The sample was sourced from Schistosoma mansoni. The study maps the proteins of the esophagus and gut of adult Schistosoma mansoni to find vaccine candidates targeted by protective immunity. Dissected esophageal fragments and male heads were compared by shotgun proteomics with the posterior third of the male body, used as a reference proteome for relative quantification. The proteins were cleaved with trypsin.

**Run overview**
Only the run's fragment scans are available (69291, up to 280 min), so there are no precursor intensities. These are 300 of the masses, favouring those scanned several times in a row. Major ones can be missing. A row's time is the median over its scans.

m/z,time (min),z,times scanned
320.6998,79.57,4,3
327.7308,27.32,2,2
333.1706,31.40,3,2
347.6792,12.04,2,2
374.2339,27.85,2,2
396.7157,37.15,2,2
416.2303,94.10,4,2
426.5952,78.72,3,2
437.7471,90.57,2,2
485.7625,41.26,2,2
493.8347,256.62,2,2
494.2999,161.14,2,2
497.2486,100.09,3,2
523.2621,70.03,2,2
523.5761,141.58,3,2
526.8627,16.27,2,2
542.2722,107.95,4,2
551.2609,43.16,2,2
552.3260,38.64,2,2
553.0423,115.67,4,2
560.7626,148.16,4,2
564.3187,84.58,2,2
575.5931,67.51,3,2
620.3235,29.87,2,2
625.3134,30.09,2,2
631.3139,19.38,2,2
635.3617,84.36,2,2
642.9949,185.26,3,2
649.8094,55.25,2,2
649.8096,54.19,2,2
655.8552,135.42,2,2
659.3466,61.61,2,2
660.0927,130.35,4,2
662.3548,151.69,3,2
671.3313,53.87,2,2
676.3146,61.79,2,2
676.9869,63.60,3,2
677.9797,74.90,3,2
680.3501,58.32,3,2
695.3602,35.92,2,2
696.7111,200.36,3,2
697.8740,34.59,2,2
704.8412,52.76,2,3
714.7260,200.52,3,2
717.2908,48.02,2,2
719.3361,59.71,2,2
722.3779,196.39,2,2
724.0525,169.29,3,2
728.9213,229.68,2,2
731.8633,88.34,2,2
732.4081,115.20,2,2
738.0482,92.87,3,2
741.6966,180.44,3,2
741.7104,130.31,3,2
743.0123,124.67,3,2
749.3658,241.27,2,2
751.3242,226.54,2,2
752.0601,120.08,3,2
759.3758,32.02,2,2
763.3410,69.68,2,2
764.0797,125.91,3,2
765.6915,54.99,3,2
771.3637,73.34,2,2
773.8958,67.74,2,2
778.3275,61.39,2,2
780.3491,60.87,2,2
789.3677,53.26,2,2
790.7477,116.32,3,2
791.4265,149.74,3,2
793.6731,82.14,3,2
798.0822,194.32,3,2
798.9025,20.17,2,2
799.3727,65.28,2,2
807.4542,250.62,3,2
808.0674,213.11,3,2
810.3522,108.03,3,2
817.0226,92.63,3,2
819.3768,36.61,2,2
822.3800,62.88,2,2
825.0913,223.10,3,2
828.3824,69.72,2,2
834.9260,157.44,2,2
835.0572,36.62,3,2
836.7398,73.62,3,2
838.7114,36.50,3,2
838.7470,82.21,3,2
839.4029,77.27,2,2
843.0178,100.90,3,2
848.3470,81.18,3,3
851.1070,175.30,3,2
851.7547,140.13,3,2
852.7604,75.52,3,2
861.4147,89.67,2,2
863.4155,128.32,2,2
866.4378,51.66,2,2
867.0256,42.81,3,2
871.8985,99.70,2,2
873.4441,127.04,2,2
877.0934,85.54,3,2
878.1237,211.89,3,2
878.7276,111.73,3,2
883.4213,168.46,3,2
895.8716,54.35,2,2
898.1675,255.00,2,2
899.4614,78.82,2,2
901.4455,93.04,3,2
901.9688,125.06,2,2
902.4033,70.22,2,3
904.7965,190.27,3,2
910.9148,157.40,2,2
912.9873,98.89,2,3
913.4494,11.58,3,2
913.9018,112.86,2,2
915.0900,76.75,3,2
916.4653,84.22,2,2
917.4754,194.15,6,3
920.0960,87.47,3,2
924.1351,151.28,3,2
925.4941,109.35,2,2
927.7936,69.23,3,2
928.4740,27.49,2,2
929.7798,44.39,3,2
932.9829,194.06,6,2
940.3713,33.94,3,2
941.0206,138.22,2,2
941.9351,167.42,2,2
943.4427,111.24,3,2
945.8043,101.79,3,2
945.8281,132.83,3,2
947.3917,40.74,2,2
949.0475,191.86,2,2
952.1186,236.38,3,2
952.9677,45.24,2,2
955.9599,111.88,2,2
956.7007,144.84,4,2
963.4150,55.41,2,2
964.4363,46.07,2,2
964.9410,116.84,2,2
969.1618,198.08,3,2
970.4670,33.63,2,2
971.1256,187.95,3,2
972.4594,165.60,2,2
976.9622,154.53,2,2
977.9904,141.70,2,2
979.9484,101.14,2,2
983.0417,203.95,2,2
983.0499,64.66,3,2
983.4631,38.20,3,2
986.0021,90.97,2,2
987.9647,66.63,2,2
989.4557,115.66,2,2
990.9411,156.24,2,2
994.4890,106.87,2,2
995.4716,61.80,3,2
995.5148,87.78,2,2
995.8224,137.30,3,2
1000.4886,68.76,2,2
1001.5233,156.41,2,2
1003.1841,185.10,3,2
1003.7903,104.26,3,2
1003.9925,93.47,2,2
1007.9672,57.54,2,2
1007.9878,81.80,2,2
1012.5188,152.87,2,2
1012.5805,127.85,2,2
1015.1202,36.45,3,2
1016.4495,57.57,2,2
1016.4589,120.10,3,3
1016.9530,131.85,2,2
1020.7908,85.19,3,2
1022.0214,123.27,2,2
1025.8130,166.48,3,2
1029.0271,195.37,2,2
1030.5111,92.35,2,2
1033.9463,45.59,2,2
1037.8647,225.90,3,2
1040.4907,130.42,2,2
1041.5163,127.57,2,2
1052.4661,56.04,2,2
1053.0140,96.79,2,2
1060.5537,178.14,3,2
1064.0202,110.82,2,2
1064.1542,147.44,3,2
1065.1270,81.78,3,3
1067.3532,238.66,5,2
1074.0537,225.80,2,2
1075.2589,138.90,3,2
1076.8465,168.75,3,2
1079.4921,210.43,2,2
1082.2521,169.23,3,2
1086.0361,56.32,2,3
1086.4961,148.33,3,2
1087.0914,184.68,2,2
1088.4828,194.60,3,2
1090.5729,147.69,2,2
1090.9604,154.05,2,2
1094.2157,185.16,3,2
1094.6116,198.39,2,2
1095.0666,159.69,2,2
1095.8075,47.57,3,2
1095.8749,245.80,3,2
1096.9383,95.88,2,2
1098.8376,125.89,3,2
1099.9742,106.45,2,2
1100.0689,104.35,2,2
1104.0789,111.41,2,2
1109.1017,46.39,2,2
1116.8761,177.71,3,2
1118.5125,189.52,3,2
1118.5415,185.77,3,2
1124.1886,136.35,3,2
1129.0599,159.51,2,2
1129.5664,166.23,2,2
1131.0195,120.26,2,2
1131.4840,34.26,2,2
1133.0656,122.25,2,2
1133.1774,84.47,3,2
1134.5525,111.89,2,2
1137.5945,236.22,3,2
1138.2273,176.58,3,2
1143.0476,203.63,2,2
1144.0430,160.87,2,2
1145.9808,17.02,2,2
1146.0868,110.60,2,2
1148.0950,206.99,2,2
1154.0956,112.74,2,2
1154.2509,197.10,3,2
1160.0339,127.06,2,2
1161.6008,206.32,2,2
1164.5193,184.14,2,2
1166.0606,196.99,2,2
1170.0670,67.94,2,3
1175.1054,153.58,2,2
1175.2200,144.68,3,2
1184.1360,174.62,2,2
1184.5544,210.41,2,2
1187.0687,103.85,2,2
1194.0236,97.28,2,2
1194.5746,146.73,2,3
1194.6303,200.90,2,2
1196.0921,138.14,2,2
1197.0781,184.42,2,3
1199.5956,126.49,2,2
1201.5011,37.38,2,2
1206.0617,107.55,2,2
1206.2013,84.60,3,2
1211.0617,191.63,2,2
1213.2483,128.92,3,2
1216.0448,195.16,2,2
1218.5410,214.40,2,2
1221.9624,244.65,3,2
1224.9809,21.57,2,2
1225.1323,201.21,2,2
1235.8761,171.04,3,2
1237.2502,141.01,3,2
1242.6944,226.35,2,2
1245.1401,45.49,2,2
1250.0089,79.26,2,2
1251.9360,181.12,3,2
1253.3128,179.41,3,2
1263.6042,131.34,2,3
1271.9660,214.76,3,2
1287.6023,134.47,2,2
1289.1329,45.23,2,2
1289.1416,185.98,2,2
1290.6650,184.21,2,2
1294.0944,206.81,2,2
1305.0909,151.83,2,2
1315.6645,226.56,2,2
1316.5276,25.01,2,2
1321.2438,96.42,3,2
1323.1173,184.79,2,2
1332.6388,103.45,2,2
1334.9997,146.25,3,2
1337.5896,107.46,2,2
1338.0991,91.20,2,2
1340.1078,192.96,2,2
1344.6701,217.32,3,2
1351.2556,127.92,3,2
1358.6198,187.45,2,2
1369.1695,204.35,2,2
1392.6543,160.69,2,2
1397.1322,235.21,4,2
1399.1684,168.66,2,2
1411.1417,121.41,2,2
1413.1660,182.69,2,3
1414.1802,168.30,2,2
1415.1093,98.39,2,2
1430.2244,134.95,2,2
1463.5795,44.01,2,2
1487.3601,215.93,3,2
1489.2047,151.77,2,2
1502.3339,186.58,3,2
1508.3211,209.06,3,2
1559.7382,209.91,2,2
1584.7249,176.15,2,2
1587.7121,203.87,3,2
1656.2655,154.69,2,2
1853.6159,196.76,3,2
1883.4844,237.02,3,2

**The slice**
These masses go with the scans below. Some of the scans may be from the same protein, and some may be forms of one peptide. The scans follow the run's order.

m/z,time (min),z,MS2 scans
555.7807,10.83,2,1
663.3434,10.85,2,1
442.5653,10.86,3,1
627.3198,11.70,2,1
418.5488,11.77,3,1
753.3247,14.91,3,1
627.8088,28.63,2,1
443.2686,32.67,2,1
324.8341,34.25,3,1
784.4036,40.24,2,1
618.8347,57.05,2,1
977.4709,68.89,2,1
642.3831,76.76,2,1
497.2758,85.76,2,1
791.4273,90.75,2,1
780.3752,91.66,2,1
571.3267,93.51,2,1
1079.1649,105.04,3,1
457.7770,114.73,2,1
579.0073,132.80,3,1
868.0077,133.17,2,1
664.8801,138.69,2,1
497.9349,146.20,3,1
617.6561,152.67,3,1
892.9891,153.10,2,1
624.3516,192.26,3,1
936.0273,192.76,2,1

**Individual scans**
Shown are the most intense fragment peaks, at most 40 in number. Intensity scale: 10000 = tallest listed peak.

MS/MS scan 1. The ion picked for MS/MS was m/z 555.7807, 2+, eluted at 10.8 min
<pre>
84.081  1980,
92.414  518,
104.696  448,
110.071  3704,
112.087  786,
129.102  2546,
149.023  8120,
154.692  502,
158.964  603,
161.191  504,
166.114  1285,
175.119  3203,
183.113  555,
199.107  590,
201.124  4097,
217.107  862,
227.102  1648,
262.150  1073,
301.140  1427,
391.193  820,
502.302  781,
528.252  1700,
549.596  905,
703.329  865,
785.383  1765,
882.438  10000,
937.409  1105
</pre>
Top candidate: EVPEKHESR (very high)
Source protein: Large ribosomal subunit protein eL6 (G4VTG3)
Peak assignments:
<pre>
84.081  1980 "K-NH3 immonium",
92.414  518 "?",
104.696  448 "?",
110.071  3704 "H immonium",
112.087  786 "R-NH3 immonium",
129.102  2546 "?",
149.023  8120 "?",
154.692  502 "?",
158.964  603 "?",
161.191  504 "?",
166.114  1285 "?",
175.119  3203 "y1",
183.113  555 "?",
199.107  590 "int PE-CO",
201.124  4097 "a2",
217.107  862 "?",
227.102  1648 "int PE",
262.150  1073 "y2",
301.140  1427 "?",
391.193  820 "y3",
502.302  781 "?",
528.252  1700 "y4",
549.596  905 "?",
703.329  865 "?",
785.383  1765 "y6",
882.438  10000 "y7",
937.409  1105 "?"
</pre>

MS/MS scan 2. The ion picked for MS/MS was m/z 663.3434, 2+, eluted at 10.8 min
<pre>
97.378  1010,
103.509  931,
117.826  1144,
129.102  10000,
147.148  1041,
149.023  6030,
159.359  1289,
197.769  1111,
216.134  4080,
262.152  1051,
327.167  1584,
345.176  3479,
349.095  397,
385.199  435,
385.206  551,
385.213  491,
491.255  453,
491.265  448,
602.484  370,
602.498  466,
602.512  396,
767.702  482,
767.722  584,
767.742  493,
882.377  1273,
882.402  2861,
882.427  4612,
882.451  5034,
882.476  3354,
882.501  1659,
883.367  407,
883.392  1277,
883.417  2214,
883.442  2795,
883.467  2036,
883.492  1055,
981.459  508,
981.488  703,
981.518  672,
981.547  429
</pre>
Top candidate: SKEVPEKHESR (high)
Source protein: Large ribosomal subunit protein eL6 (G4VTG3)
Peak assignments:
<pre>
97.378  1010 "?",
103.509  931 "?",
117.826  1144 "?",
129.102  10000 "?",
147.148  1041 "?",
149.023  6030 "?",
159.359  1289 "?",
197.769  1111 "?",
216.134  4080 "b2",
262.152  1051 "y2",
327.167  1584 "b3-H2O",
345.176  3479 "b3",
349.095  397 "?",
385.199  435 "?",
385.206  551 "?",
385.213  491 "?",
491.255  453 "y8²⁺",
491.265  448 "?",
602.484  370 "?",
602.498  466 "?",
602.512  396 "?",
767.702  482 "?",
767.722  584 "?",
767.742  493 "?",
882.377  1273 "?",
882.402  2861 "?",
882.427  4612 "?",
882.451  5034 "y7",
882.476  3354 "?",
882.501  1659 "?",
883.367  407 "?",
883.392  1277 "?",
883.417  2214 "?",
883.442  2795 "?",
883.467  2036 "?",
883.492  1055 "?",
981.459  508 "?",
981.488  703 "?",
981.518  672 "y8",
981.547  429 "?"
</pre>

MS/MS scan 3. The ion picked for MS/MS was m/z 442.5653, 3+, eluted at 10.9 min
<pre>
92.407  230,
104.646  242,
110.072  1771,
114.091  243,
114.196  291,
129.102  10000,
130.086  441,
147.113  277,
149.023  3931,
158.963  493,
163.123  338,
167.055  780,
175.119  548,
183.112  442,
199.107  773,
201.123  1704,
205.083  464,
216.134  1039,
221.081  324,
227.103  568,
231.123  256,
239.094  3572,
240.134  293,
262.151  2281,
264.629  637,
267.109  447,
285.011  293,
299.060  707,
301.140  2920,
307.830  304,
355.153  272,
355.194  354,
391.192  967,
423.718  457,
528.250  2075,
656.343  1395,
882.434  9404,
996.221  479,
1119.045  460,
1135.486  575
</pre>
The same neutral mass as scan 2, at another charge and at about the same time. Shared peaks include that scan's b2, y2 and y7.
Top candidate: SKEVPEKHESR (very high)
Source protein: Large ribosomal subunit protein eL6 (G4VTG3)
Peak assignments:
<pre>
92.407  230 "?",
104.646  242 "?",
110.072  1771 "H immonium",
114.091  243 "?",
114.196  291 "?",
129.102  10000 "?",
130.086  441 "?",
147.113  277 "?",
149.023  3931 "?",
158.963  493 "?",
163.123  338 "?",
167.055  780 "?",
175.119  548 "y1",
183.112  442 "?",
199.107  773 "b2-NH3",
201.123  1704 "?",
205.083  464 "?",
216.134  1039 "b2",
221.081  324 "?",
227.103  568 "?",
231.123  256 "?",
239.094  3572 "?",
240.134  293 "?",
262.151  2281 "y2",
264.629  637 "y4²⁺",
267.109  447 "?",
285.011  293 "?",
299.060  707 "?",
301.140  2920 "?",
307.830  304 "?",
355.153  272 "?",
355.194  354 "int PEK",
391.192  967 "y3",
423.718  457 "?",
528.250  2075 "y4",
656.343  1395 "y5",
882.434  9404 "y7",
996.221  479 "?",
1119.045  460 "?",
1135.486  575 "?"
</pre>

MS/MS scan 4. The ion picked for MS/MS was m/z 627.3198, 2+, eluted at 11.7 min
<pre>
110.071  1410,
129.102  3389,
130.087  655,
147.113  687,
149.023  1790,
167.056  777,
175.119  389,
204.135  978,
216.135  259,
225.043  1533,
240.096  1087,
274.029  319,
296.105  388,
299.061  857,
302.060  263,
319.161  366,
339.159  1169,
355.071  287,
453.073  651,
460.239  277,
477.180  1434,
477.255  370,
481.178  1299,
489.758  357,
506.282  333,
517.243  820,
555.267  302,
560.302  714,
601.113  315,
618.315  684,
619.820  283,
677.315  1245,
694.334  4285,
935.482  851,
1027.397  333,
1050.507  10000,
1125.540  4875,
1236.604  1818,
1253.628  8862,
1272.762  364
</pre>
Top candidate: RRHEDIQDGK (high)
Source protein: Acidic leucine-rich nuclear phosphoprotein 32-related protein (SMV0119, Q86QS6)
Peak assignments:
<pre>
110.071  1410 "H immonium",
129.102  3389 "y1-H2O",
130.087  655 "y1-NH3",
147.113  687 "y1",
149.023  1790 "?",
167.056  777 "?",
175.119  389 "?",
204.135  978 "y2",
216.135  259 "?",
225.043  1533 "?",
240.096  1087 "?",
274.029  319 "?",
296.105  388 "?",
299.061  857 "?",
302.060  263 "?",
319.161  366 "y3",
339.159  1169 "b5-NH3²⁺",
355.071  287 "?",
453.073  651 "?",
460.239  277 "?",
477.180  1434 "?",
477.255  370 "?",
481.178  1299 "?",
489.758  357 "?",
506.282  333 "?",
517.243  820 "b8-NH3²⁺",
555.267  302 "?",
560.302  714 "y5",
601.113  315 "?",
618.315  684 "prec-H2O²⁺",
619.820  283 "?",
677.315  1245 "b5-NH3",
694.334  4285 "b5",
935.482  851 "b7",
1027.397  333 "?",
1050.507  10000 "b8",
1125.540  4875 "?",
1236.604  1818 "?",
1253.628  8862 "prec",
1272.762  364 "?"
</pre>

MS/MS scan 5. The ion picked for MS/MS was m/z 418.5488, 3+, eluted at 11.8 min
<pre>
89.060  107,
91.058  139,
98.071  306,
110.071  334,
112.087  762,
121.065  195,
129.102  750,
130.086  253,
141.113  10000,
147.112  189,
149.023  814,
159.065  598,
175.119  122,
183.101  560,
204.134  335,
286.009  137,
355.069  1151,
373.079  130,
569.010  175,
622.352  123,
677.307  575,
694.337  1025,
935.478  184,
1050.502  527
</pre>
The same neutral mass as scan 4, at another charge and at about the same time. The peaks in common include that scan's b5, b7, b8, y1 and y2.
Top candidate: RRHEDIQDGK (high)
Source protein: Acidic leucine-rich nuclear phosphoprotein 32-related protein (SMV0119, Q86QS6)
Peak assignments:
<pre>
89.060  107 "?",
91.058  139 "?",
98.071  306 "?",
110.071  334 "H immonium",
112.087  762 "R-NH3 immonium",
121.065  195 "?",
129.102  750 "y1-H2O",
130.086  253 "y1-NH3",
141.113  10000 "?",
147.112  189 "y1",
149.023  814 "?",
159.065  598 "?",
175.119  122 "?",
183.101  560 "?",
204.134  335 "y2",
286.009  137 "?",
355.069  1151 "?",
373.079  130 "?",
569.010  175 "?",
622.352  123 "?",
677.307  575 "b5-NH3",
694.337  1025 "b5",
935.478  184 "b7",
1050.502  527 "b8"
</pre>

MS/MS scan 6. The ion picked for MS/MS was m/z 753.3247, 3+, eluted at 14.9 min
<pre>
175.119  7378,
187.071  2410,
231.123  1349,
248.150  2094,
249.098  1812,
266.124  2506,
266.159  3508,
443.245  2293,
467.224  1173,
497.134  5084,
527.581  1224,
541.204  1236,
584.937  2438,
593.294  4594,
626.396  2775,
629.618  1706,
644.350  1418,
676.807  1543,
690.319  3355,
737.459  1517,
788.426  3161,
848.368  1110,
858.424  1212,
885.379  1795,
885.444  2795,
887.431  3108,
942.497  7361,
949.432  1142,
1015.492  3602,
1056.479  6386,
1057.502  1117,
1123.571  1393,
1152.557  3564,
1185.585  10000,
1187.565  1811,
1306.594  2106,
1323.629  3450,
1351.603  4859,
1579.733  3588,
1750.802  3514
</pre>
Top candidate: HKHTEDHVETHVENGSTADD (high)
Source protein: Acidic leucine-rich nuclear phosphoprotein 32-related protein (SMV0119, Q86QS6)
Peak assignments:
<pre>
175.119  7378 "?",
187.071  2410 "?",
231.123  1349 "?",
248.150  2094 "b2-H2O",
249.098  1812 "?",
266.124  2506 "?",
266.159  3508 "b2",
443.245  2293 "?",
467.224  1173 "?",
497.134  5084 "?",
527.581  1224 "?",
541.204  1236 "?",
584.937  2438 "?",
593.294  4594 "?",
626.396  2775 "?",
629.618  1706 "?",
644.350  1418 "?",
676.807  1543 "?",
690.319  3355 "?",
737.459  1517 "?",
788.426  3161 "?",
848.368  1110 "?",
858.424  1212 "?",
885.379  1795 "b7",
885.444  2795 "?",
887.431  3108 "?",
942.497  7361 "?",
949.432  1142 "?",
1015.492  3602 "?",
1056.479  6386 "?",
1057.502  1117 "?",
1123.571  1393 "?",
1152.557  3564 "?",
1185.585  10000 "?",
1187.565  1811 "?",
1306.594  2106 "?",
1323.629  3450 "?",
1351.603  4859 "b11",
1579.733  3588 "b13",
1750.802  3514 "b15"
</pre>

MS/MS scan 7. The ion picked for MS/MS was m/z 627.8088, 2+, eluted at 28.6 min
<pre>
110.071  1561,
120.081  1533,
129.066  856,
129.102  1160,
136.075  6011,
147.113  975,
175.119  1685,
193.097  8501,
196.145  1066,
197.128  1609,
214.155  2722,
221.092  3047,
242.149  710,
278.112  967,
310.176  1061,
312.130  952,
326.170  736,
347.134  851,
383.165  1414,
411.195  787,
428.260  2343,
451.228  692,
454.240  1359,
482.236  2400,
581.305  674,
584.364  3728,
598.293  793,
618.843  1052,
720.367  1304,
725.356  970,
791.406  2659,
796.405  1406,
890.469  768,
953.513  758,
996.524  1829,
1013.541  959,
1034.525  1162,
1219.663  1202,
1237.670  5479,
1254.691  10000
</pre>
Top candidate: GYGSVASSHVYK (very high)
Source protein: LIM zinc-binding domain-containing protein (c7454_g2_i1, A0A146MHL9)
Peak assignments:
<pre>
110.071  1561 "H immonium",
120.081  1533 "?",
129.066  856 "?",
129.102  1160 "y1-H2O",
136.075  6011 "Y immonium",
147.113  975 "y1",
175.119  1685 "?",
193.097  8501 "a2",
196.145  1066 "?",
197.128  1609 "?",
214.155  2722 "?",
221.092  3047 "b2",
242.149  710 "?",
278.112  967 "b3",
310.176  1061 "y2",
312.130  952 "int SSH",
326.170  736 "?",
347.134  851 "b4-H2O",
383.165  1414 "int ASSH",
411.195  787 "int SSHV",
428.260  2343 "?",
451.228  692 "?",
454.240  1359 "?",
482.236  2400 "?",
581.305  674 "?",
584.364  3728 "?",
598.293  793 "?",
618.843  1052 "?",
720.367  1304 "y6",
725.356  970 "?",
791.406  2659 "y7",
796.405  1406 "?",
890.469  768 "y8",
953.513  758 "?",
996.524  1829 "?",
1013.541  959 "?",
1034.525  1162 "y10",
1219.663  1202 "?",
1237.670  5479 "?",
1254.691  10000 "?"
</pre>

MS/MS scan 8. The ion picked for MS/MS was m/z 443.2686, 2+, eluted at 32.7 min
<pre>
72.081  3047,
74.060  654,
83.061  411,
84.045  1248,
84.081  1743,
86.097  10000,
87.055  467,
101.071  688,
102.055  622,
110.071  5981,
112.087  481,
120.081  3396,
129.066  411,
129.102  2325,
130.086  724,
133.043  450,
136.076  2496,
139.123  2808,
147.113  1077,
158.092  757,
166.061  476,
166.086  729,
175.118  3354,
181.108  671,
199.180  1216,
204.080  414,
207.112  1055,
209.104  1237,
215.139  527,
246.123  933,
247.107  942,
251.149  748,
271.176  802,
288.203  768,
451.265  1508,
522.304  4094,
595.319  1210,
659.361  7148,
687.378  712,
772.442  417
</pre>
Top candidate: ILHAYLR (very high)
Source protein: Large ribosomal subunit protein eL6 (G4VTG3)
Peak assignments:
<pre>
72.081  3047 "?",
74.060  654 "?",
83.061  411 "?",
84.045  1248 "?",
84.081  1743 "?",
86.097  10000 "L/I immonium",
87.055  467 "?",
101.071  688 "?",
102.055  622 "?",
110.071  5981 "H immonium",
112.087  481 "R-NH3 immonium",
120.081  3396 "?",
129.066  411 "?",
129.102  2325 "?",
130.086  724 "?",
133.043  450 "?",
136.076  2496 "Y immonium",
139.123  2808 "?",
147.113  1077 "?",
158.092  757 "y1-NH3",
166.061  476 "?",
166.086  729 "?",
175.118  3354 "y1",
181.108  671 "int HA-CO",
199.180  1216 "a2",
204.080  414 "?",
207.112  1055 "?",
209.104  1237 "int HA",
215.139  527 "?",
246.123  933 "?",
247.107  942 "?",
251.149  748 "int LH",
271.176  802 "y2-NH3",
288.203  768 "y2",
451.265  1508 "y3",
522.304  4094 "y4",
595.319  1210 "?",
659.361  7148 "y5",
687.378  712 "?",
772.442  417 "y6"
</pre>

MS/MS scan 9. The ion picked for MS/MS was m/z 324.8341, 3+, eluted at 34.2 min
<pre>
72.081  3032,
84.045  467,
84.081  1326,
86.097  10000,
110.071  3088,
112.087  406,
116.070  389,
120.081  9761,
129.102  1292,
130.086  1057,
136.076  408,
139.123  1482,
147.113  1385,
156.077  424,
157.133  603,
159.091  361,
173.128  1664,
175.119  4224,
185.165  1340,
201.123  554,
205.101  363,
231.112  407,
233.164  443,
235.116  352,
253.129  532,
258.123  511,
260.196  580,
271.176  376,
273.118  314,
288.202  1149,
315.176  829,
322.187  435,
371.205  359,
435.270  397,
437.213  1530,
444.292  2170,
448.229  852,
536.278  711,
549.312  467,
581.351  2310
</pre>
Top candidate: FDEHGVLR (very high)
Source protein: phosphoenolpyruvate carboxykinase (GTP) (Q9XYR4)
Peak assignments:
<pre>
72.081  3032 "V immonium",
84.045  467 "E-H2O immonium",
84.081  1326 "?",
86.097  10000 "L/I immonium",
110.071  3088 "H immonium",
112.087  406 "R-NH3 immonium",
116.070  389 "?",
120.081  9761 "F immonium",
129.102  1292 "?",
130.086  1057 "?",
136.076  408 "?",
139.123  1482 "?",
147.113  1385 "?",
156.077  424 "?",
157.133  603 "?",
159.091  361 "?",
173.128  1664 "?",
175.119  4224 "y1",
185.165  1340 "?",
201.123  554 "?",
205.101  363 "?",
231.112  407 "?",
233.164  443 "?",
235.116  352 "?",
253.129  532 "?",
258.123  511 "?",
260.196  580 "?",
271.176  376 "y2-NH3",
273.118  314 "?",
288.202  1149 "y2",
315.176  829 "?",
322.187  435 "?",
371.205  359 "?",
435.270  397 "?",
437.213  1530 "?",
444.292  2170 "y4",
448.229  852 "?",
536.278  711 "?",
549.312  467 "?",
581.351  2310 "y5"
</pre>

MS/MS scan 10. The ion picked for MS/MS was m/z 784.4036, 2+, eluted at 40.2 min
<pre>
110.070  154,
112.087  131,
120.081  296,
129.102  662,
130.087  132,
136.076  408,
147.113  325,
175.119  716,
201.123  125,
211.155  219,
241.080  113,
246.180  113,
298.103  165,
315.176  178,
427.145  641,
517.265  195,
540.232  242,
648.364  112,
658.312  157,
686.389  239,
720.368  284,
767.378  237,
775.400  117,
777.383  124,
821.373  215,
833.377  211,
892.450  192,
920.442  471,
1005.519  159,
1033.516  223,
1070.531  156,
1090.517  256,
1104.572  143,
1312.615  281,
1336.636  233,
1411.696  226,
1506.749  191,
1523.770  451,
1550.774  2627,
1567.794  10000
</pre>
Top candidate: RVNQC(+57.02)YVLATSTR (very high)
Source protein: Large ribosomal subunit protein eL6 (G4VTG3)
Peak assignments:
<pre>
110.070  154 "?",
112.087  131 "R-NH3 immonium",
120.081  296 "?",
129.102  662 "?",
130.087  132 "?",
136.076  408 "Y immonium",
147.113  325 "?",
175.119  716 "y1",
201.123  125 "?",
211.155  219 "?",
241.080  113 "?",
246.180  113 "?",
298.103  165 "?",
315.176  178 "?",
427.145  641 "?",
517.265  195 "b8²⁺",
540.232  242 "?",
648.364  112 "y6",
658.312  157 "b5",
686.389  239 "?",
720.368  284 "?",
767.378  237 "?",
775.400  117 "prec-H2O²⁺",
777.383  124 "?",
821.373  215 "b6",
833.377  211 "?",
892.450  192 "?",
920.442  471 "b7",
1005.519  159 "?",
1033.516  223 "b8",
1070.531  156 "y9",
1090.517  256 "?",
1104.572  143 "b9",
1312.615  281 "y11",
1336.636  233 "?",
1411.696  226 "y12",
1506.749  191 "?",
1523.770  451 "?",
1550.774  2627 "?",
1567.794  10000 "prec"
</pre>

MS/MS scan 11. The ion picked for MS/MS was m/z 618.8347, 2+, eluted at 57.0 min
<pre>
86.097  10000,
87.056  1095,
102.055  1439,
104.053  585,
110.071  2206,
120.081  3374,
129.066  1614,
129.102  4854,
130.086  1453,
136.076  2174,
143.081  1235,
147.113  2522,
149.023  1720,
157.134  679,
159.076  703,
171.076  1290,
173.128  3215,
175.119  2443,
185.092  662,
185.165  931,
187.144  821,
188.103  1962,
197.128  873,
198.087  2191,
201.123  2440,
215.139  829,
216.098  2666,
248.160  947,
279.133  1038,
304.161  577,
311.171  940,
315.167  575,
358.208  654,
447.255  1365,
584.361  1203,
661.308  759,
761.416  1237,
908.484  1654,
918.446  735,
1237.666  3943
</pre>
Top candidate: NTIFTNVAQTK (very high)
Source protein: phosphoenolpyruvate carboxykinase (GTP) (Q9XYR4)
Peak assignments:
<pre>
86.097  10000 "L/I immonium",
87.056  1095 "a1",
102.055  1439 "?",
104.053  585 "?",
110.071  2206 "?",
120.081  3374 "F immonium",
129.066  1614 "?",
129.102  4854 "y1-H2O",
130.086  1453 "y1-NH3",
136.076  2174 "?",
143.081  1235 "?",
147.113  2522 "y1",
149.023  1720 "?",
157.134  679 "?",
159.076  703 "?",
171.076  1290 "?",
173.128  3215 "?",
175.119  2443 "?",
185.092  662 "?",
185.165  931 "?",
187.144  821 "int TI-CO",
188.103  1962 "a2",
197.128  873 "int TI-H2O",
198.087  2191 "b2-H2O",
201.123  2440 "?",
215.139  829 "int TI",
216.098  2666 "b2",
248.160  947 "y2",
279.133  1038 "?",
304.161  577 "?",
311.171  940 "b3-H2O",
315.167  575 "int TNV",
358.208  654 "y3-H2O",
447.255  1365 "y4",
584.361  1203 "?",
661.308  759 "?",
761.416  1237 "y7",
908.484  1654 "y8",
918.446  735 "?",
1237.666  3943 "?"
</pre>

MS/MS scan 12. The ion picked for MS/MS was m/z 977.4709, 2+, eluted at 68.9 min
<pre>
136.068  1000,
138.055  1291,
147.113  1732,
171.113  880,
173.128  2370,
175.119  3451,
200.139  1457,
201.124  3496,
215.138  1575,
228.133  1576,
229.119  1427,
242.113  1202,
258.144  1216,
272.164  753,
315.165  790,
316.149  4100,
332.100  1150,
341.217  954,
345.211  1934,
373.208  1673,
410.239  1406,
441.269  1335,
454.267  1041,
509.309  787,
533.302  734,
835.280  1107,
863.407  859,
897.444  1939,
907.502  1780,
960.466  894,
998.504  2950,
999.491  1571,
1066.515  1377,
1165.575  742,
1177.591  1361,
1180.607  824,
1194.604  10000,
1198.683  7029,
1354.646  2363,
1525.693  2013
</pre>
Top candidate: SLDLGNC(+57.02)PVTSTENYRK (very high)
Source protein: Acidic leucine-rich nuclear phosphoprotein 32-related protein (SMV0119, Q86QS6)
Peak assignments:
<pre>
136.068  1000 "?",
138.055  1291 "?",
147.113  1732 "y1",
171.113  880 "int LG",
173.128  2370 "a2",
175.119  3451 "?",
200.139  1457 "?",
201.124  3496 "b2",
215.138  1575 "?",
228.133  1576 "?",
229.119  1427 "int LD",
242.113  1202 "?",
258.144  1216 "?",
272.164  753 "?",
315.165  790 "?",
316.149  4100 "b3",
332.100  1150 "?",
341.217  954 "?",
345.211  1934 "?",
373.208  1673 "?",
410.239  1406 "?",
441.269  1335 "?",
454.267  1041 "?",
509.309  787 "?",
533.302  734 "?",
835.280  1107 "?",
863.407  859 "?",
897.444  1939 "y7",
907.502  1780 "?",
960.466  894 "?",
998.504  2950 "y8",
999.491  1571 "?",
1066.515  1377 "?",
1165.575  742 "?",
1177.591  1361 "y10-NH3",
1180.607  824 "?",
1194.604  10000 "y10",
1198.683  7029 "?",
1354.646  2363 "y11",
1525.693  2013 "y13"
</pre>

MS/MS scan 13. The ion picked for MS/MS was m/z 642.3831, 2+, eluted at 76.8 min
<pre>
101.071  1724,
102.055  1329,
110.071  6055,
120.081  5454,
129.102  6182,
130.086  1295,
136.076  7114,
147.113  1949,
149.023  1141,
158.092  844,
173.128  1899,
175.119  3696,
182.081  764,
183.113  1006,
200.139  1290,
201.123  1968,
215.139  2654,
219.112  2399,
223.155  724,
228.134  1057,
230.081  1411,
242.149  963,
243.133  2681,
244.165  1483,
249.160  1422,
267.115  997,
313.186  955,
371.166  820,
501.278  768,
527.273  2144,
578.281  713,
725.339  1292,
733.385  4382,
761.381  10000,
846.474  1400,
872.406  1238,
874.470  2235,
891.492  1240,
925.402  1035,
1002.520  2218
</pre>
Top candidate: LELENISIKPK (high)
Source protein: Dynactin subunit 1 (A0A3Q0KPL2)
Peak assignments:
<pre>
101.071  1724 "?",
102.055  1329 "E immonium",
110.071  6055 "?",
120.081  5454 "?",
129.102  6182 "y1-H2O",
130.086  1295 "y1-NH3",
136.076  7114 "?",
147.113  1949 "y1",
149.023  1141 "?",
158.092  844 "?",
173.128  1899 "?",
175.119  3696 "?",
182.081  764 "?",
183.113  1006 "?",
200.139  1290 "?",
201.123  1968 "?",
215.139  2654 "a2",
219.112  2399 "?",
223.155  724 "?",
228.134  1057 "?",
230.081  1411 "?",
242.149  963 "?",
243.133  2681 "b2",
244.165  1483 "y2",
249.160  1422 "?",
267.115  997 "?",
313.186  955 "?",
371.166  820 "?",
501.278  768 "?",
527.273  2144 "?",
578.281  713 "?",
725.339  1292 "?",
733.385  4382 "?",
761.381  10000 "?",
846.474  1400 "?",
872.406  1238 "?",
874.470  2235 "?",
891.492  1240 "?",
925.402  1035 "?",
1002.520  2218 "?"
</pre>

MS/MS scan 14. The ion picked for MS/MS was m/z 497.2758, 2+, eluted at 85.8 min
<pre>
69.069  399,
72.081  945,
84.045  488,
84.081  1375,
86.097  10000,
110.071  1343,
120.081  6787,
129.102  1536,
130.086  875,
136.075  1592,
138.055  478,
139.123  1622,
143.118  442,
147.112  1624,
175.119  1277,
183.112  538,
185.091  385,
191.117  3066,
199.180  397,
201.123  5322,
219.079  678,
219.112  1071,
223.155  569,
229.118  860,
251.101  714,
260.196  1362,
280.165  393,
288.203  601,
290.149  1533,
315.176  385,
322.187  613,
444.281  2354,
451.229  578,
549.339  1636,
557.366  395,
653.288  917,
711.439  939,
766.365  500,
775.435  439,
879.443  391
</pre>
Top candidate: AFAM(+15.99)IPSLK (very high)
Source protein: Acidic leucine-rich nuclear phosphoprotein 32-related protein (SMV0119, Q86QS6)
Peak assignments:
<pre>
69.069  399 "?",
72.081  945 "?",
84.045  488 "?",
84.081  1375 "K-NH3 immonium",
86.097  10000 "L/I immonium",
110.071  1343 "?",
120.081  6787 "F immonium",
129.102  1536 "y1-H2O",
130.086  875 "y1-NH3",
136.075  1592 "?",
138.055  478 "?",
139.123  1622 "?",
143.118  442 "?",
147.112  1624 "y1",
175.119  1277 "?",
183.112  538 "int SL-H2O",
185.091  385 "int PS",
191.117  3066 "a2",
199.180  397 "?",
201.123  5322 "int SL",
219.079  678 "int AM(+15.99)",
219.112  1071 "b2",
223.155  569 "?",
229.118  860 "?",
251.101  714 "?",
260.196  1362 "y2",
280.165  393 "?",
288.203  601 "?",
290.149  1533 "b3",
315.176  385 "?",
322.187  613 "?",
444.281  2354 "y4",
451.229  578 "?",
549.339  1636 "?",
557.366  395 "y5",
653.288  917 "?",
711.439  939 "y7-CH4SO",
766.365  500 "?",
775.435  439 "y7",
879.443  391 "?"
</pre>

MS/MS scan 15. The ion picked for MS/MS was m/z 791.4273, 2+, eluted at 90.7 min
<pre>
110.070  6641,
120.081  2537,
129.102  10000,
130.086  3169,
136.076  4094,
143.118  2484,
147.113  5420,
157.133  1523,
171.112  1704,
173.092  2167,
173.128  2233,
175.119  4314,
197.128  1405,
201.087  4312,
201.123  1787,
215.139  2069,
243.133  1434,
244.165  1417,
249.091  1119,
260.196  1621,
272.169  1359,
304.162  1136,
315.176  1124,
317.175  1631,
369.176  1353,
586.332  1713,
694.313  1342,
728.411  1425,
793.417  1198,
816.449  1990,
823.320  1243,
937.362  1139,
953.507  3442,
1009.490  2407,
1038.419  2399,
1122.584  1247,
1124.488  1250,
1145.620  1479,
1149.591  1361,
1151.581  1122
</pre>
Top candidate: AEITTLHDQIEALK (very high)
Source protein: Dynactin subunit 1 (A0A3Q0KPL2)
Peak assignments:
<pre>
110.070  6641 "H immonium",
120.081  2537 "?",
129.102  10000 "y1-H2O",
130.086  3169 "y1-NH3",
136.076  4094 "?",
143.118  2484 "?",
147.113  5420 "y1",
157.133  1523 "?",
171.112  1704 "?",
173.092  2167 "a2",
173.128  2233 "?",
175.119  4314 "?",
197.128  1405 "?",
201.087  4312 "b2",
201.123  1787 "?",
215.139  2069 "?",
243.133  1434 "?",
244.165  1417 "?",
249.091  1119 "?",
260.196  1621 "y2",
272.169  1359 "?",
304.162  1136 "?",
315.176  1124 "?",
317.175  1631 "?",
369.176  1353 "?",
586.332  1713 "?",
694.313  1342 "?",
728.411  1425 "?",
793.417  1198 "?",
816.449  1990 "y7",
823.320  1243 "?",
937.362  1139 "?",
953.507  3442 "y8",
1009.490  2407 "b9",
1038.419  2399 "?",
1122.584  1247 "b10",
1124.488  1250 "?",
1145.620  1479 "?",
1149.591  1361 "?",
1151.581  1122 "?"
</pre>

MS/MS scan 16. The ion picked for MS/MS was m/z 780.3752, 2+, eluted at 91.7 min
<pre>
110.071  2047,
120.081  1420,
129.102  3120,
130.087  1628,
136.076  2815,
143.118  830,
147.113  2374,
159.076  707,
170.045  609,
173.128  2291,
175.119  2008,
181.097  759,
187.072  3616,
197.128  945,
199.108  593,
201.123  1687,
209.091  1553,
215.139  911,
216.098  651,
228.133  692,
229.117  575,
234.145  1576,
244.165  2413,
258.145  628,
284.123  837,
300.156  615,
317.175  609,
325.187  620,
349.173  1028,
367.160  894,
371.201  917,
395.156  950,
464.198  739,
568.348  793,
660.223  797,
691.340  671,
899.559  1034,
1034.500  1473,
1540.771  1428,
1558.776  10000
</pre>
Top candidate: EPGEITELNLDN(+0.98)SK (high)
Source protein: Acidic leucine-rich nuclear phosphoprotein 32-related protein (SMV0119, Q86QS6)
Peak assignments:
<pre>
110.071  2047 "?",
120.081  1420 "?",
129.102  3120 "y1-H2O",
130.087  1628 "y1-NH3",
136.076  2815 "?",
143.118  830 "?",
147.113  2374 "y1",
159.076  707 "?",
170.045  609 "?",
173.128  2291 "?",
175.119  2008 "?",
181.097  759 "?",
187.072  3616 "?",
197.128  945 "?",
199.108  593 "a2",
201.123  1687 "?",
209.091  1553 "b2-H2O",
215.139  911 "?",
216.098  651 "?",
228.133  692 "?",
229.117  575 "?",
234.145  1576 "y2",
244.165  2413 "?",
258.145  628 "?",
284.123  837 "b3",
300.156  615 "int GEI",
317.175  609 "?",
325.187  620 "?",
349.173  1028 "y3",
367.160  894 "?",
371.201  917 "?",
395.156  950 "b4-H2O",
464.198  739 "y4",
568.348  793 "?",
660.223  797 "?",
691.340  671 "?",
899.559  1034 "?",
1034.500  1473 "y9",
1540.771  1428 "?",
1558.776  10000 "?"
</pre>

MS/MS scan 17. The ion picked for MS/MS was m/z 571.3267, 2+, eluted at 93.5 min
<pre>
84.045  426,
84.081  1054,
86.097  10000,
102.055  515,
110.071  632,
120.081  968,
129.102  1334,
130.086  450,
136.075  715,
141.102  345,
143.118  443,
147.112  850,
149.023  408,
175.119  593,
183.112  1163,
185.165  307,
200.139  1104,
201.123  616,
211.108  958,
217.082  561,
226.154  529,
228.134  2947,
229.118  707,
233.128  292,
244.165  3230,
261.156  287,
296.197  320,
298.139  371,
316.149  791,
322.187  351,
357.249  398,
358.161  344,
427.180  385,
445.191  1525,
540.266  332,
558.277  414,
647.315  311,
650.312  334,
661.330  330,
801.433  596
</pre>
Top candidate: INISEVEIPK (very high)
Source protein: Large ribosomal subunit protein eL6 (G4VTG3)
Peak assignments:
<pre>
84.045  426 "E-H2O immonium",
84.081  1054 "K-NH3 immonium",
86.097  10000 "L/I immonium",
102.055  515 "E immonium",
110.071  632 "?",
120.081  968 "?",
129.102  1334 "y1-H2O",
130.086  450 "y1-NH3",
136.075  715 "?",
141.102  345 "?",
143.118  443 "?",
147.112  850 "y1",
149.023  408 "?",
175.119  593 "?",
183.112  1163 "int IS-H2O",
185.165  307 "?",
200.139  1104 "a2",
201.123  616 "int IS",
211.108  958 "b2-NH3",
217.082  561 "int SE",
226.154  529 "y2-H2O",
228.134  2947 "b2",
229.118  707 "int EV",
233.128  292 "?",
244.165  3230 "y2",
261.156  287 "?",
296.197  320 "?",
298.139  371 "int SEV-H2O",
316.149  791 "int SEV",
322.187  351 "?",
357.249  398 "y3",
358.161  344 "int EVE",
427.180  385 "?",
445.191  1525 "int SEVE",
540.266  332 "b5-NH3",
558.277  414 "?",
647.315  311 "?",
650.312  334 "?",
661.330  330 "?",
801.433  596 "y7"
</pre>

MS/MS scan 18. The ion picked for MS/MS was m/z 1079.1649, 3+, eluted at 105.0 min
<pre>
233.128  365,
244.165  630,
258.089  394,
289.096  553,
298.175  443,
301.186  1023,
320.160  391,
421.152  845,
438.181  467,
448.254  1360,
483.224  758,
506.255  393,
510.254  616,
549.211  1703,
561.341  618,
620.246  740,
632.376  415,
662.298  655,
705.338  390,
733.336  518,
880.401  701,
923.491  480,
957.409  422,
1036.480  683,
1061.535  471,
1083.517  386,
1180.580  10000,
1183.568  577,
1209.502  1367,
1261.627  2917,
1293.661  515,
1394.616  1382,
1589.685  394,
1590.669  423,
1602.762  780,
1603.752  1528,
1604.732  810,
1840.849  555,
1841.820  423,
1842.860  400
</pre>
Top candidate: TLTAGSHC(+57.02)EHDGKPYC(+57.02)QIPC(+57.02)YQALFGPK (high)
Source protein: LIM zinc-binding domain-containing protein (c7454_g2_i1, A0A146MHL9)
Peak assignments:
<pre>
233.128  365 "?",
244.165  630 "y2",
258.089  394 "int PC(+57.02)",
289.096  553 "int C(+57.02)Q",
298.175  443 "b3-H2O",
301.186  1023 "y3",
320.160  391 "?",
421.152  845 "int PYC(+57.02)",
438.181  467 "?",
448.254  1360 "y4",
483.224  758 "?",
506.255  393 "?",
510.254  616 "?",
549.211  1703 "int PYC(+57.02)Q",
561.341  618 "y5",
620.246  740 "int PC(+57.02)YQA",
632.376  415 "y6",
662.298  655 "int PYC(+57.02)QI",
705.338  390 "?",
733.336  518 "int PC(+57.02)YQAL",
880.401  701 "?",
923.491  480 "y8",
957.409  422 "b9",
1036.480  683 "?",
1061.535  471 "?",
1083.517  386 "y9",
1180.580  10000 "y10",
1183.568  577 "?",
1209.502  1367 "b11",
1261.627  2917 "?",
1293.661  515 "y11",
1394.616  1382 "b13",
1589.685  394 "?",
1590.669  423 "?",
1602.762  780 "?",
1603.752  1528 "?",
1604.732  810 "?",
1840.849  555 "?",
1841.820  423 "?",
1842.860  400 "?"
</pre>

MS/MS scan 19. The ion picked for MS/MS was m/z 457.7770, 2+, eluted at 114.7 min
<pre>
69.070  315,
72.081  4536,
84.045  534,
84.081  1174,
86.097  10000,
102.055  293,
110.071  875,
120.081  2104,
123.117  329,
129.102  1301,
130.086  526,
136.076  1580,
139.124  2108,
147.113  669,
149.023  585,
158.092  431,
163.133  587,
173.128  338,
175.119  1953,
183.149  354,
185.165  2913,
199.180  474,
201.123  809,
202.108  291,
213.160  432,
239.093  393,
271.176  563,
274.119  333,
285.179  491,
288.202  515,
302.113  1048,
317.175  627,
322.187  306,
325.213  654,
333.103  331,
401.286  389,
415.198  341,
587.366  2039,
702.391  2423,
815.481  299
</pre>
Top candidate: VIDWILR (very high)
Source protein: phosphoenolpyruvate carboxykinase (GTP) (Q9XYR4)
Peak assignments:
<pre>
69.070  315 "?",
72.081  4536 "V immonium",
84.045  534 "?",
84.081  1174 "?",
86.097  10000 "L/I immonium",
102.055  293 "?",
110.071  875 "?",
120.081  2104 "?",
123.117  329 "?",
129.102  1301 "?",
130.086  526 "?",
136.076  1580 "?",
139.124  2108 "?",
147.113  669 "?",
149.023  585 "?",
158.092  431 "y1-NH3",
163.133  587 "?",
173.128  338 "?",
175.119  1953 "y1",
183.149  354 "?",
185.165  2913 "a2",
199.180  474 "?",
201.123  809 "?",
202.108  291 "?",
213.160  432 "b2",
239.093  393 "?",
271.176  563 "y2-NH3",
274.119  333 "int DW-CO",
285.179  491 "?",
288.202  515 "y2",
302.113  1048 "int DW",
317.175  627 "?",
322.187  306 "?",
325.213  654 "?",
333.103  331 "?",
401.286  389 "y3",
415.198  341 "int IDW",
587.366  2039 "y4",
702.391  2423 "y5",
815.481  299 "y6"
</pre>

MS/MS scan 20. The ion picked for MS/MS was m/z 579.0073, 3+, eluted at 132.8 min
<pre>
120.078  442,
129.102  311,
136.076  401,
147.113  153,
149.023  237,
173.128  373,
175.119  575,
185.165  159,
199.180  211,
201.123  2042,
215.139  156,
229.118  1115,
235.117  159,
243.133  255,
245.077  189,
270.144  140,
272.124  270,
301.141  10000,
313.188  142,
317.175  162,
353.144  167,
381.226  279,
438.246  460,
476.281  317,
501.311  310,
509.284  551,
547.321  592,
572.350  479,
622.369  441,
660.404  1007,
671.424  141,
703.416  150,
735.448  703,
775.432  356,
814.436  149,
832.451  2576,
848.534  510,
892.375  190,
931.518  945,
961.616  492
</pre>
Top candidate: SSIQTGTVLILLAGPHK (very high)
Source protein: Large ribosomal subunit protein eL6 (G4VTG3)
Peak assignments:
<pre>
120.078  442 "?",
129.102  311 "y1-H2O",
136.076  401 "?",
147.113  153 "y1",
149.023  237 "?",
173.128  373 "?",
175.119  575 "?",
185.165  159 "?",
199.180  211 "?",
201.123  2042 "?",
215.139  156 "?",
229.118  1115 "?",
235.117  159 "?",
243.133  255 "?",
245.077  189 "?",
270.144  140 "b3-H2O",
272.124  270 "?",
301.141  10000 "?",
313.188  142 "?",
317.175  162 "?",
353.144  167 "?",
381.226  279 "y3",
438.246  460 "y4",
476.281  317 "?",
501.311  310 "?",
509.284  551 "y5",
547.321  592 "?",
572.350  479 "?",
622.369  441 "y6",
660.404  1007 "y13²⁺",
671.424  141 "?",
703.416  150 "?",
735.448  703 "y7",
775.432  356 "?",
814.436  149 "?",
832.451  2576 "?",
848.534  510 "y8",
892.375  190 "?",
931.518  945 "?",
961.616  492 "y9"
</pre>

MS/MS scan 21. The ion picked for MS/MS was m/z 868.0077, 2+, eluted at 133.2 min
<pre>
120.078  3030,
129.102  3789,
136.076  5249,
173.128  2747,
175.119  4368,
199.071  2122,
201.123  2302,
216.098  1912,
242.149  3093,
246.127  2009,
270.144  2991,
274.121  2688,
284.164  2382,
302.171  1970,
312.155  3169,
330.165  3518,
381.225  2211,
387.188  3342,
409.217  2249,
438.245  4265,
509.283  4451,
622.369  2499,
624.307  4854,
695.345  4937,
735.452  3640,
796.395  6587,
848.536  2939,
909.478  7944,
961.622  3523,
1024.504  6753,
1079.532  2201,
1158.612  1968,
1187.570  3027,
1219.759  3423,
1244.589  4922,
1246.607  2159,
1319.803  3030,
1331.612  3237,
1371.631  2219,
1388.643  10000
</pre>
The same neutral mass as scan 20, in a different charge state and at about the same time. Shared peaks include scan 20's y3, y4, y5, y6, y7, y8 and y9.
Top candidate: SSIQTGTVLILLAGPHK (very high)
Source protein: Large ribosomal subunit protein eL6 (G4VTG3)
Peak assignments:
<pre>
120.078  3030 "?",
129.102  3789 "y1-H2O",
136.076  5249 "?",
173.128  2747 "?",
175.119  4368 "?",
199.071  2122 "?",
201.123  2302 "?",
216.098  1912 "?",
242.149  3093 "int LAG",
246.127  2009 "?",
270.144  2991 "b3-H2O",
274.121  2688 "?",
284.164  2382 "?",
302.171  1970 "?",
312.155  3169 "?",
330.165  3518 "?",
381.225  2211 "y3",
387.188  3342 "?",
409.217  2249 "?",
438.245  4265 "y4",
509.283  4451 "y5",
622.369  2499 "y6",
624.307  4854 "?",
695.345  4937 "?",
735.452  3640 "y7",
796.395  6587 "?",
848.536  2939 "y8",
909.478  7944 "?",
961.622  3523 "y9",
1024.504  6753 "?",
1079.532  2201 "?",
1158.612  1968 "?",
1187.570  3027 "?",
1219.759  3423 "?",
1244.589  4922 "?",
1246.607  2159 "?",
1319.803  3030 "y13",
1331.612  3237 "?",
1371.631  2219 "?",
1388.643  10000 "?"
</pre>

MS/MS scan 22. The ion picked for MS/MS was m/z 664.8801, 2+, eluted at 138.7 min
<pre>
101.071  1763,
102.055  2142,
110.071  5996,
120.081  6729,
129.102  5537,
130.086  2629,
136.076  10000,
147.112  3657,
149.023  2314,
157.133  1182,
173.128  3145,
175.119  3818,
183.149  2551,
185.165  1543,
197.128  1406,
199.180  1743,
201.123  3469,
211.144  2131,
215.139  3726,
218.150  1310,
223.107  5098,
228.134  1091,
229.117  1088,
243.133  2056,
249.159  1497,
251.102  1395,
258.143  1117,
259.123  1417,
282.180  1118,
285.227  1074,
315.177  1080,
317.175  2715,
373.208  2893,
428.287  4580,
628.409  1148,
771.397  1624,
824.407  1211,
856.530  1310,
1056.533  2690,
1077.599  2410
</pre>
Top candidate: IESMDVLIPLAK (high)
Source protein: Acidic leucine-rich nuclear phosphoprotein 32-related protein (SMV0119, Q86QS6)
Peak assignments:
<pre>
101.071  1763 "?",
102.055  2142 "E immonium",
110.071  5996 "?",
120.081  6729 "?",
129.102  5537 "y1-H2O",
130.086  2629 "y1-NH3",
136.076  10000 "?",
147.112  3657 "y1",
149.023  2314 "?",
157.133  1182 "?",
173.128  3145 "?",
175.119  3818 "?",
183.149  2551 "?",
185.165  1543 "?",
197.128  1406 "?",
199.180  1743 "?",
201.123  3469 "y2-NH3",
211.144  2131 "?",
215.139  3726 "a2",
218.150  1310 "y2",
223.107  5098 "?",
228.134  1091 "?",
229.117  1088 "?",
243.133  2056 "b2",
249.159  1497 "?",
251.102  1395 "?",
258.143  1117 "?",
259.123  1417 "?",
282.180  1118 "int PLA",
285.227  1074 "?",
315.177  1080 "?",
317.175  2715 "?",
373.208  2893 "?",
428.287  4580 "y4",
628.409  1148 "?",
771.397  1624 "?",
824.407  1211 "?",
856.530  1310 "?",
1056.533  2690 "?",
1077.599  2410 "?"
</pre>

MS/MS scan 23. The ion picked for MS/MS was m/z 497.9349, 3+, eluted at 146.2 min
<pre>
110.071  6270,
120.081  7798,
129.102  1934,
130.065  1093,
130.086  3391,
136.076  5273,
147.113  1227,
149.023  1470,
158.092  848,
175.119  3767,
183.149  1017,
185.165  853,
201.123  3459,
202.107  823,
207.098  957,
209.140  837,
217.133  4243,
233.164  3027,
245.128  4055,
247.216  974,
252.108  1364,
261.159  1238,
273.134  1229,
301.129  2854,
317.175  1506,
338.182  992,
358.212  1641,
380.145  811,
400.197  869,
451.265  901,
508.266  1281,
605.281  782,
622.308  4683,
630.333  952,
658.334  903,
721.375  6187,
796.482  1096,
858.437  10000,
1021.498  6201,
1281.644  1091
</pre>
Top candidate: LPFIYHVNWFR (very high)
Source protein: phosphoenolpyruvate carboxykinase (GTP) (Q9XYR4)
Peak assignments:
<pre>
110.071  6270 "H immonium",
120.081  7798 "F immonium",
129.102  1934 "?",
130.065  1093 "?",
130.086  3391 "?",
136.076  5273 "Y immonium",
147.113  1227 "?",
149.023  1470 "?",
158.092  848 "y1-NH3",
175.119  3767 "y1",
183.149  1017 "a2",
185.165  853 "?",
201.123  3459 "?",
202.107  823 "?",
207.098  957 "?",
209.140  837 "?",
217.133  4243 "int PF-CO",
233.164  3027 "int FI-CO",
245.128  4055 "int PF",
247.216  974 "?",
252.108  1364 "?",
261.159  1238 "int FI",
273.134  1229 "int YH-CO",
301.129  2854 "int YH",
317.175  1506 "?",
338.182  992 "?",
358.212  1641 "b3",
380.145  811 "?",
400.197  869 "int YHV",
451.265  901 "?",
508.266  1281 "y3",
605.281  782 "y4-NH3",
622.308  4683 "y4",
630.333  952 "?",
658.334  903 "int PFIYH",
721.375  6187 "y5",
796.482  1096 "?",
858.437  10000 "y6",
1021.498  6201 "y7",
1281.644  1091 "y9"
</pre>

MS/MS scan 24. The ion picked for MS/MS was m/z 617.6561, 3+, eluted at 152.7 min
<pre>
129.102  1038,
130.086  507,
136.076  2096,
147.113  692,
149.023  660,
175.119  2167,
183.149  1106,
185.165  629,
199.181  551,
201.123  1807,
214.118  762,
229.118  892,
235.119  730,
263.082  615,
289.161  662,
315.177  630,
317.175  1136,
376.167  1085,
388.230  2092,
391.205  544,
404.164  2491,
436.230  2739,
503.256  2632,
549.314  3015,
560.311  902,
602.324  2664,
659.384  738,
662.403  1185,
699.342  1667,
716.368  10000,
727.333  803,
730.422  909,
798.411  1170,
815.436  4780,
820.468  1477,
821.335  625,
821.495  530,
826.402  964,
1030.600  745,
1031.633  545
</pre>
Top candidate: WEDPHGVPISAIIFGGR (high)
Source protein: phosphoenolpyruvate carboxykinase (GTP) (Q9XYR4)
Peak assignments:
<pre>
129.102  1038 "?",
130.086  507 "?",
136.076  2096 "?",
147.113  692 "?",
149.023  660 "?",
175.119  2167 "y1",
183.149  1106 "?",
185.165  629 "?",
199.181  551 "?",
201.123  1807 "?",
214.118  762 "?",
229.118  892 "?",
235.119  730 "?",
263.082  615 "?",
289.161  662 "y3",
315.177  630 "?",
317.175  1136 "?",
376.167  1085 "?",
388.230  2092 "?",
391.205  544 "?",
404.164  2491 "?",
436.230  2739 "y4",
503.256  2632 "?",
549.314  3015 "y5",
560.311  902 "?",
602.324  2664 "?",
659.384  738 "?",
662.403  1185 "y6",
699.342  1667 "?",
716.368  10000 "?",
727.333  803 "?",
730.422  909 "?",
798.411  1170 "?",
815.436  4780 "?",
820.468  1477 "y8",
821.335  625 "?",
821.495  530 "?",
826.402  964 "?",
1030.600  745 "y10",
1031.633  545 "?"
</pre>

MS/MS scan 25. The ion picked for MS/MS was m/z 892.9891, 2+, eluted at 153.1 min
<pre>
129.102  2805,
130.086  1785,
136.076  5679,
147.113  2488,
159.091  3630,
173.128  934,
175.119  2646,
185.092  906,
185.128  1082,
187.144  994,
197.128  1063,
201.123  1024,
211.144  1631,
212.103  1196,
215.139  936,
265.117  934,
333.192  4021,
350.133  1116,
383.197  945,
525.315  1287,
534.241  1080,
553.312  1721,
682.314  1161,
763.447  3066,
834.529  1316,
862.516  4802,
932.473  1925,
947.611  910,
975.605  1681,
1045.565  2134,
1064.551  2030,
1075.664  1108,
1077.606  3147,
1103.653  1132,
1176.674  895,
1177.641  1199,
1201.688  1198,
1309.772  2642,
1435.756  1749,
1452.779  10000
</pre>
Top candidate: RPEGIPLVLQSFDWK (very high)
Source protein: phosphoenolpyruvate carboxykinase (GTP) (Q9XYR4)
Peak assignments:
<pre>
129.102  2805 "y1-H2O",
130.086  1785 "y1-NH3",
136.076  5679 "?",
147.113  2488 "y1",
159.091  3630 "W immonium",
173.128  934 "?",
175.119  2646 "?",
185.092  906 "?",
185.128  1082 "?",
187.144  994 "?",
197.128  1063 "?",
201.123  1024 "?",
211.144  1631 "int IP",
212.103  1196 "?",
215.139  936 "?",
265.117  934 "?",
333.192  4021 "y2",
350.133  1116 "int SFD",
383.197  945 "b3",
525.315  1287 "a5",
534.241  1080 "?",
553.312  1721 "b5",
682.314  1161 "y5",
763.447  3066 "b7",
834.529  1316 "?",
862.516  4802 "b8",
932.473  1925 "?",
947.611  910 "?",
975.605  1681 "b9",
1045.565  2134 "?",
1064.551  2030 "?",
1075.664  1108 "a10",
1077.606  3147 "?",
1103.653  1132 "b10",
1176.674  895 "?",
1177.641  1199 "?",
1201.688  1198 "?",
1309.772  2642 "?",
1435.756  1749 "b13-NH3",
1452.779  10000 "b13"
</pre>

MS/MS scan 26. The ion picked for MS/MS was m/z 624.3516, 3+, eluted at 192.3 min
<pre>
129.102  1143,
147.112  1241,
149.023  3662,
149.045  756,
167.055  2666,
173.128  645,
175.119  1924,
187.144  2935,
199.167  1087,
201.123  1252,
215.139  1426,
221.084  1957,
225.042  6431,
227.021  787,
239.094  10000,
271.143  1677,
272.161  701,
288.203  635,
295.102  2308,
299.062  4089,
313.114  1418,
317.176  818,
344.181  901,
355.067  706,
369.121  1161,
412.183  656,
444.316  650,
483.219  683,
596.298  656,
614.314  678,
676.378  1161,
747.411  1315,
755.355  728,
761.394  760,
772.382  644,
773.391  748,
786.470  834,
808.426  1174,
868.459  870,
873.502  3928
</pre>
Top candidate: TLELSNNLISGGLDALLK (high)
Source protein: Acidic leucine-rich nuclear phosphoprotein 32-related protein (SMV0119, Q86QS6)
Peak assignments:
<pre>
129.102  1143 "y1-H2O",
147.112  1241 "y1",
149.023  3662 "?",
149.045  756 "?",
167.055  2666 "?",
173.128  645 "?",
175.119  1924 "?",
187.144  2935 "y3²⁺",
199.167  1087 "?",
201.123  1252 "?",
215.139  1426 "b2",
221.084  1957 "?",
225.042  6431 "?",
227.021  787 "?",
239.094  10000 "?",
271.143  1677 "?",
272.161  701 "?",
288.203  635 "?",
295.102  2308 "?",
299.062  4089 "?",
313.114  1418 "?",
317.176  818 "?",
344.181  901 "b3",
355.067  706 "?",
369.121  1161 "?",
412.183  656 "?",
444.316  650 "y4",
483.219  683 "?",
596.298  656 "?",
614.314  678 "?",
676.378  1161 "?",
747.411  1315 "?",
755.355  728 "b7-NH3",
761.394  760 "?",
772.382  644 "b7",
773.391  748 "?",
786.470  834 "y8",
808.426  1174 "?",
868.459  870 "?",
873.502  3928 "y9"
</pre>

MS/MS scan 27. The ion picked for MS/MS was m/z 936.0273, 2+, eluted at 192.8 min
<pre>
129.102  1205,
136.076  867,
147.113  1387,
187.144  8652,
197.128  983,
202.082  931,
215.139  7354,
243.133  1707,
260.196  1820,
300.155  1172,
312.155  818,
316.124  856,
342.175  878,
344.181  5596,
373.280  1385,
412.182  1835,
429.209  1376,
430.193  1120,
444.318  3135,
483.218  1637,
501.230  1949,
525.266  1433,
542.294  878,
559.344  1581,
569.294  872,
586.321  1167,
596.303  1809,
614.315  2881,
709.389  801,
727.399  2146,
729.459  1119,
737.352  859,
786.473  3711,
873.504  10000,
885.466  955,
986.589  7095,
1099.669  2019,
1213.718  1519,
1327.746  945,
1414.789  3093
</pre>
The same neutral mass as scan 26, in a different charge state and at about the same time. Recurring here: scan 26's b2, b3, y1, y4, y8 and y9.
Top candidate: TLELSNNLISGGLDALLK (very high)
Source protein: Acidic leucine-rich nuclear phosphoprotein 32-related protein (SMV0119, Q86QS6)
Peak assignments:
<pre>
129.102  1205 "y1-H2O",
136.076  867 "?",
147.113  1387 "y1",
187.144  8652 "a2",
197.128  983 "b2-H2O",
202.082  931 "int SN",
215.139  7354 "b2",
243.133  1707 "int LE",
260.196  1820 "y2",
300.155  1172 "int LDA",
312.155  818 "?",
316.124  856 "int SNN",
342.175  878 "int NNL",
344.181  5596 "b3",
373.280  1385 "y3",
412.182  1835 "?",
429.209  1376 "int LSNN",
430.193  1120 "?",
444.318  3135 "y4",
483.218  1637 "?",
501.230  1949 "?",
525.266  1433 "?",
542.294  878 "?",
559.344  1581 "y5",
569.294  872 "?",
586.321  1167 "?",
596.303  1809 "?",
614.315  2881 "?",
709.389  801 "?",
727.399  2146 "?",
729.459  1119 "?",
737.352  859 "?",
786.473  3711 "y8",
873.504  10000 "y9",
885.466  955 "b8",
986.589  7095 "y10",
1099.669  2019 "y11",
1213.718  1519 "y12",
1327.746  945 "y13",
1414.789  3093 "y14"
</pre>

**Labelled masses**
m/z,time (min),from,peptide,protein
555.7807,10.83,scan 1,EVPEKHESR,Large ribosomal subunit protein eL6 (G4VTG3)
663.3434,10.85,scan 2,SKEVPEKHESR,Large ribosomal subunit protein eL6 (G4VTG3)
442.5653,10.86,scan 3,SKEVPEKHESR,Large ribosomal subunit protein eL6 (G4VTG3)
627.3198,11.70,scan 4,RRHEDIQDGK,SMV0119
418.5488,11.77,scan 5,RRHEDIQDGK,SMV0119
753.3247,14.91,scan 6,HKHTEDHVETHVENGSTADD,SMV0119
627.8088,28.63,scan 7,GYGSVASSHVYK,LIM zinc-binding domain-containing protein (A0A146MHL9)
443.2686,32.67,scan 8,ILHAYLR,Large ribosomal subunit protein eL6 (G4VTG3)
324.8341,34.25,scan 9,FDEHGVLR,phosphoenolpyruvate carboxykinase (GTP) (Q9XYR4)
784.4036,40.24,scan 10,RVNQC(+57.02)YVLATSTR,Large ribosomal subunit protein eL6 (G4VTG3)
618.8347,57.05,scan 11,NTIFTNVAQTK,phosphoenolpyruvate carboxykinase (GTP) (Q9XYR4)
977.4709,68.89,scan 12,SLDLGNC(+57.02)PVTSTENYRK,SMV0119
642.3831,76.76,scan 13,LELENISIKPK,Dynactin subunit 1 (A0A3Q0KPL2)
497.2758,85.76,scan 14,AFAM(+15.99)IPSLK,SMV0119
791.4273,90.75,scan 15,AEITTLHDQIEALK,Dynactin subunit 1 (A0A3Q0KPL2)
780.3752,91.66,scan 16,EPGEITELNLDN(+0.98)SK,SMV0119
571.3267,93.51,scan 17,INISEVEIPK,Large ribosomal subunit protein eL6 (G4VTG3)
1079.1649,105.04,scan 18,TLTAGSHC(+57.02)EHDGKPYC(+57.02)QIPC(+57.02)YQALFGPK,LIM zinc-binding domain-containing protein (A0A146MHL9)
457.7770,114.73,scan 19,VIDWILR,phosphoenolpyruvate carboxykinase (GTP) (Q9XYR4)
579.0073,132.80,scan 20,SSIQTGTVLILLAGPHK,Large ribosomal subunit protein eL6 (G4VTG3)
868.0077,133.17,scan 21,SSIQTGTVLILLAGPHK,Large ribosomal subunit protein eL6 (G4VTG3)
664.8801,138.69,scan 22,IESMDVLIPLAK,SMV0119
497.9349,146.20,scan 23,LPFIYHVNWFR,phosphoenolpyruvate carboxykinase (GTP) (Q9XYR4)
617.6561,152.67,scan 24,WEDPHGVPISAIIFGGR,phosphoenolpyruvate carboxykinase (GTP) (Q9XYR4)
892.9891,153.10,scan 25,RPEGIPLVLQSFDWK,phosphoenolpyruvate carboxykinase (GTP) (Q9XYR4)
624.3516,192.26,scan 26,TLELSNNLISGGLDALLK,SMV0119
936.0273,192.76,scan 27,TLELSNNLISGGLDALLK,SMV0119

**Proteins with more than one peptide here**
- Scans 1, 2, 3, 8, 10, 17, 20 and 21: 6 peptides of Large ribosomal subunit protein eL6 (G4VTG3). These scans cover residues 48-58, 89-105, 135-157 and 216-222 of its 238 residues.
- Scans 4, 5, 6, 12, 14, 16, 22, 26 and 27: 7 peptides of Acidic leucine-rich nuclear phosphoprotein 32-related protein (SMV0119, Q86QS6). These scans cover residues 15-28, 66-83, 97-108, 114-130, 132-140, 235-244 and 256-275 of its 275 residues.
- Scans 7 and 18: 2 peptides of LIM zinc-binding domain-containing protein (c7454_g2_i1, A0A146MHL9). These scans cover residues 36-75 of its 75 residues.
- Scans 9, 11, 19, 23, 24 and 25: 6 peptides of phosphoenolpyruvate carboxykinase (GTP) (Q9XYR4). These scans cover residues 320-327, 357-367, 425-456, 512-522 and 540-546 of its 626 residues.
- Scans 13 and 15: 2 peptides of Dynactin subunit 1 (A0A3Q0KPL2). These scans cover residues 271-281 and 324-337 of its 1541 residues.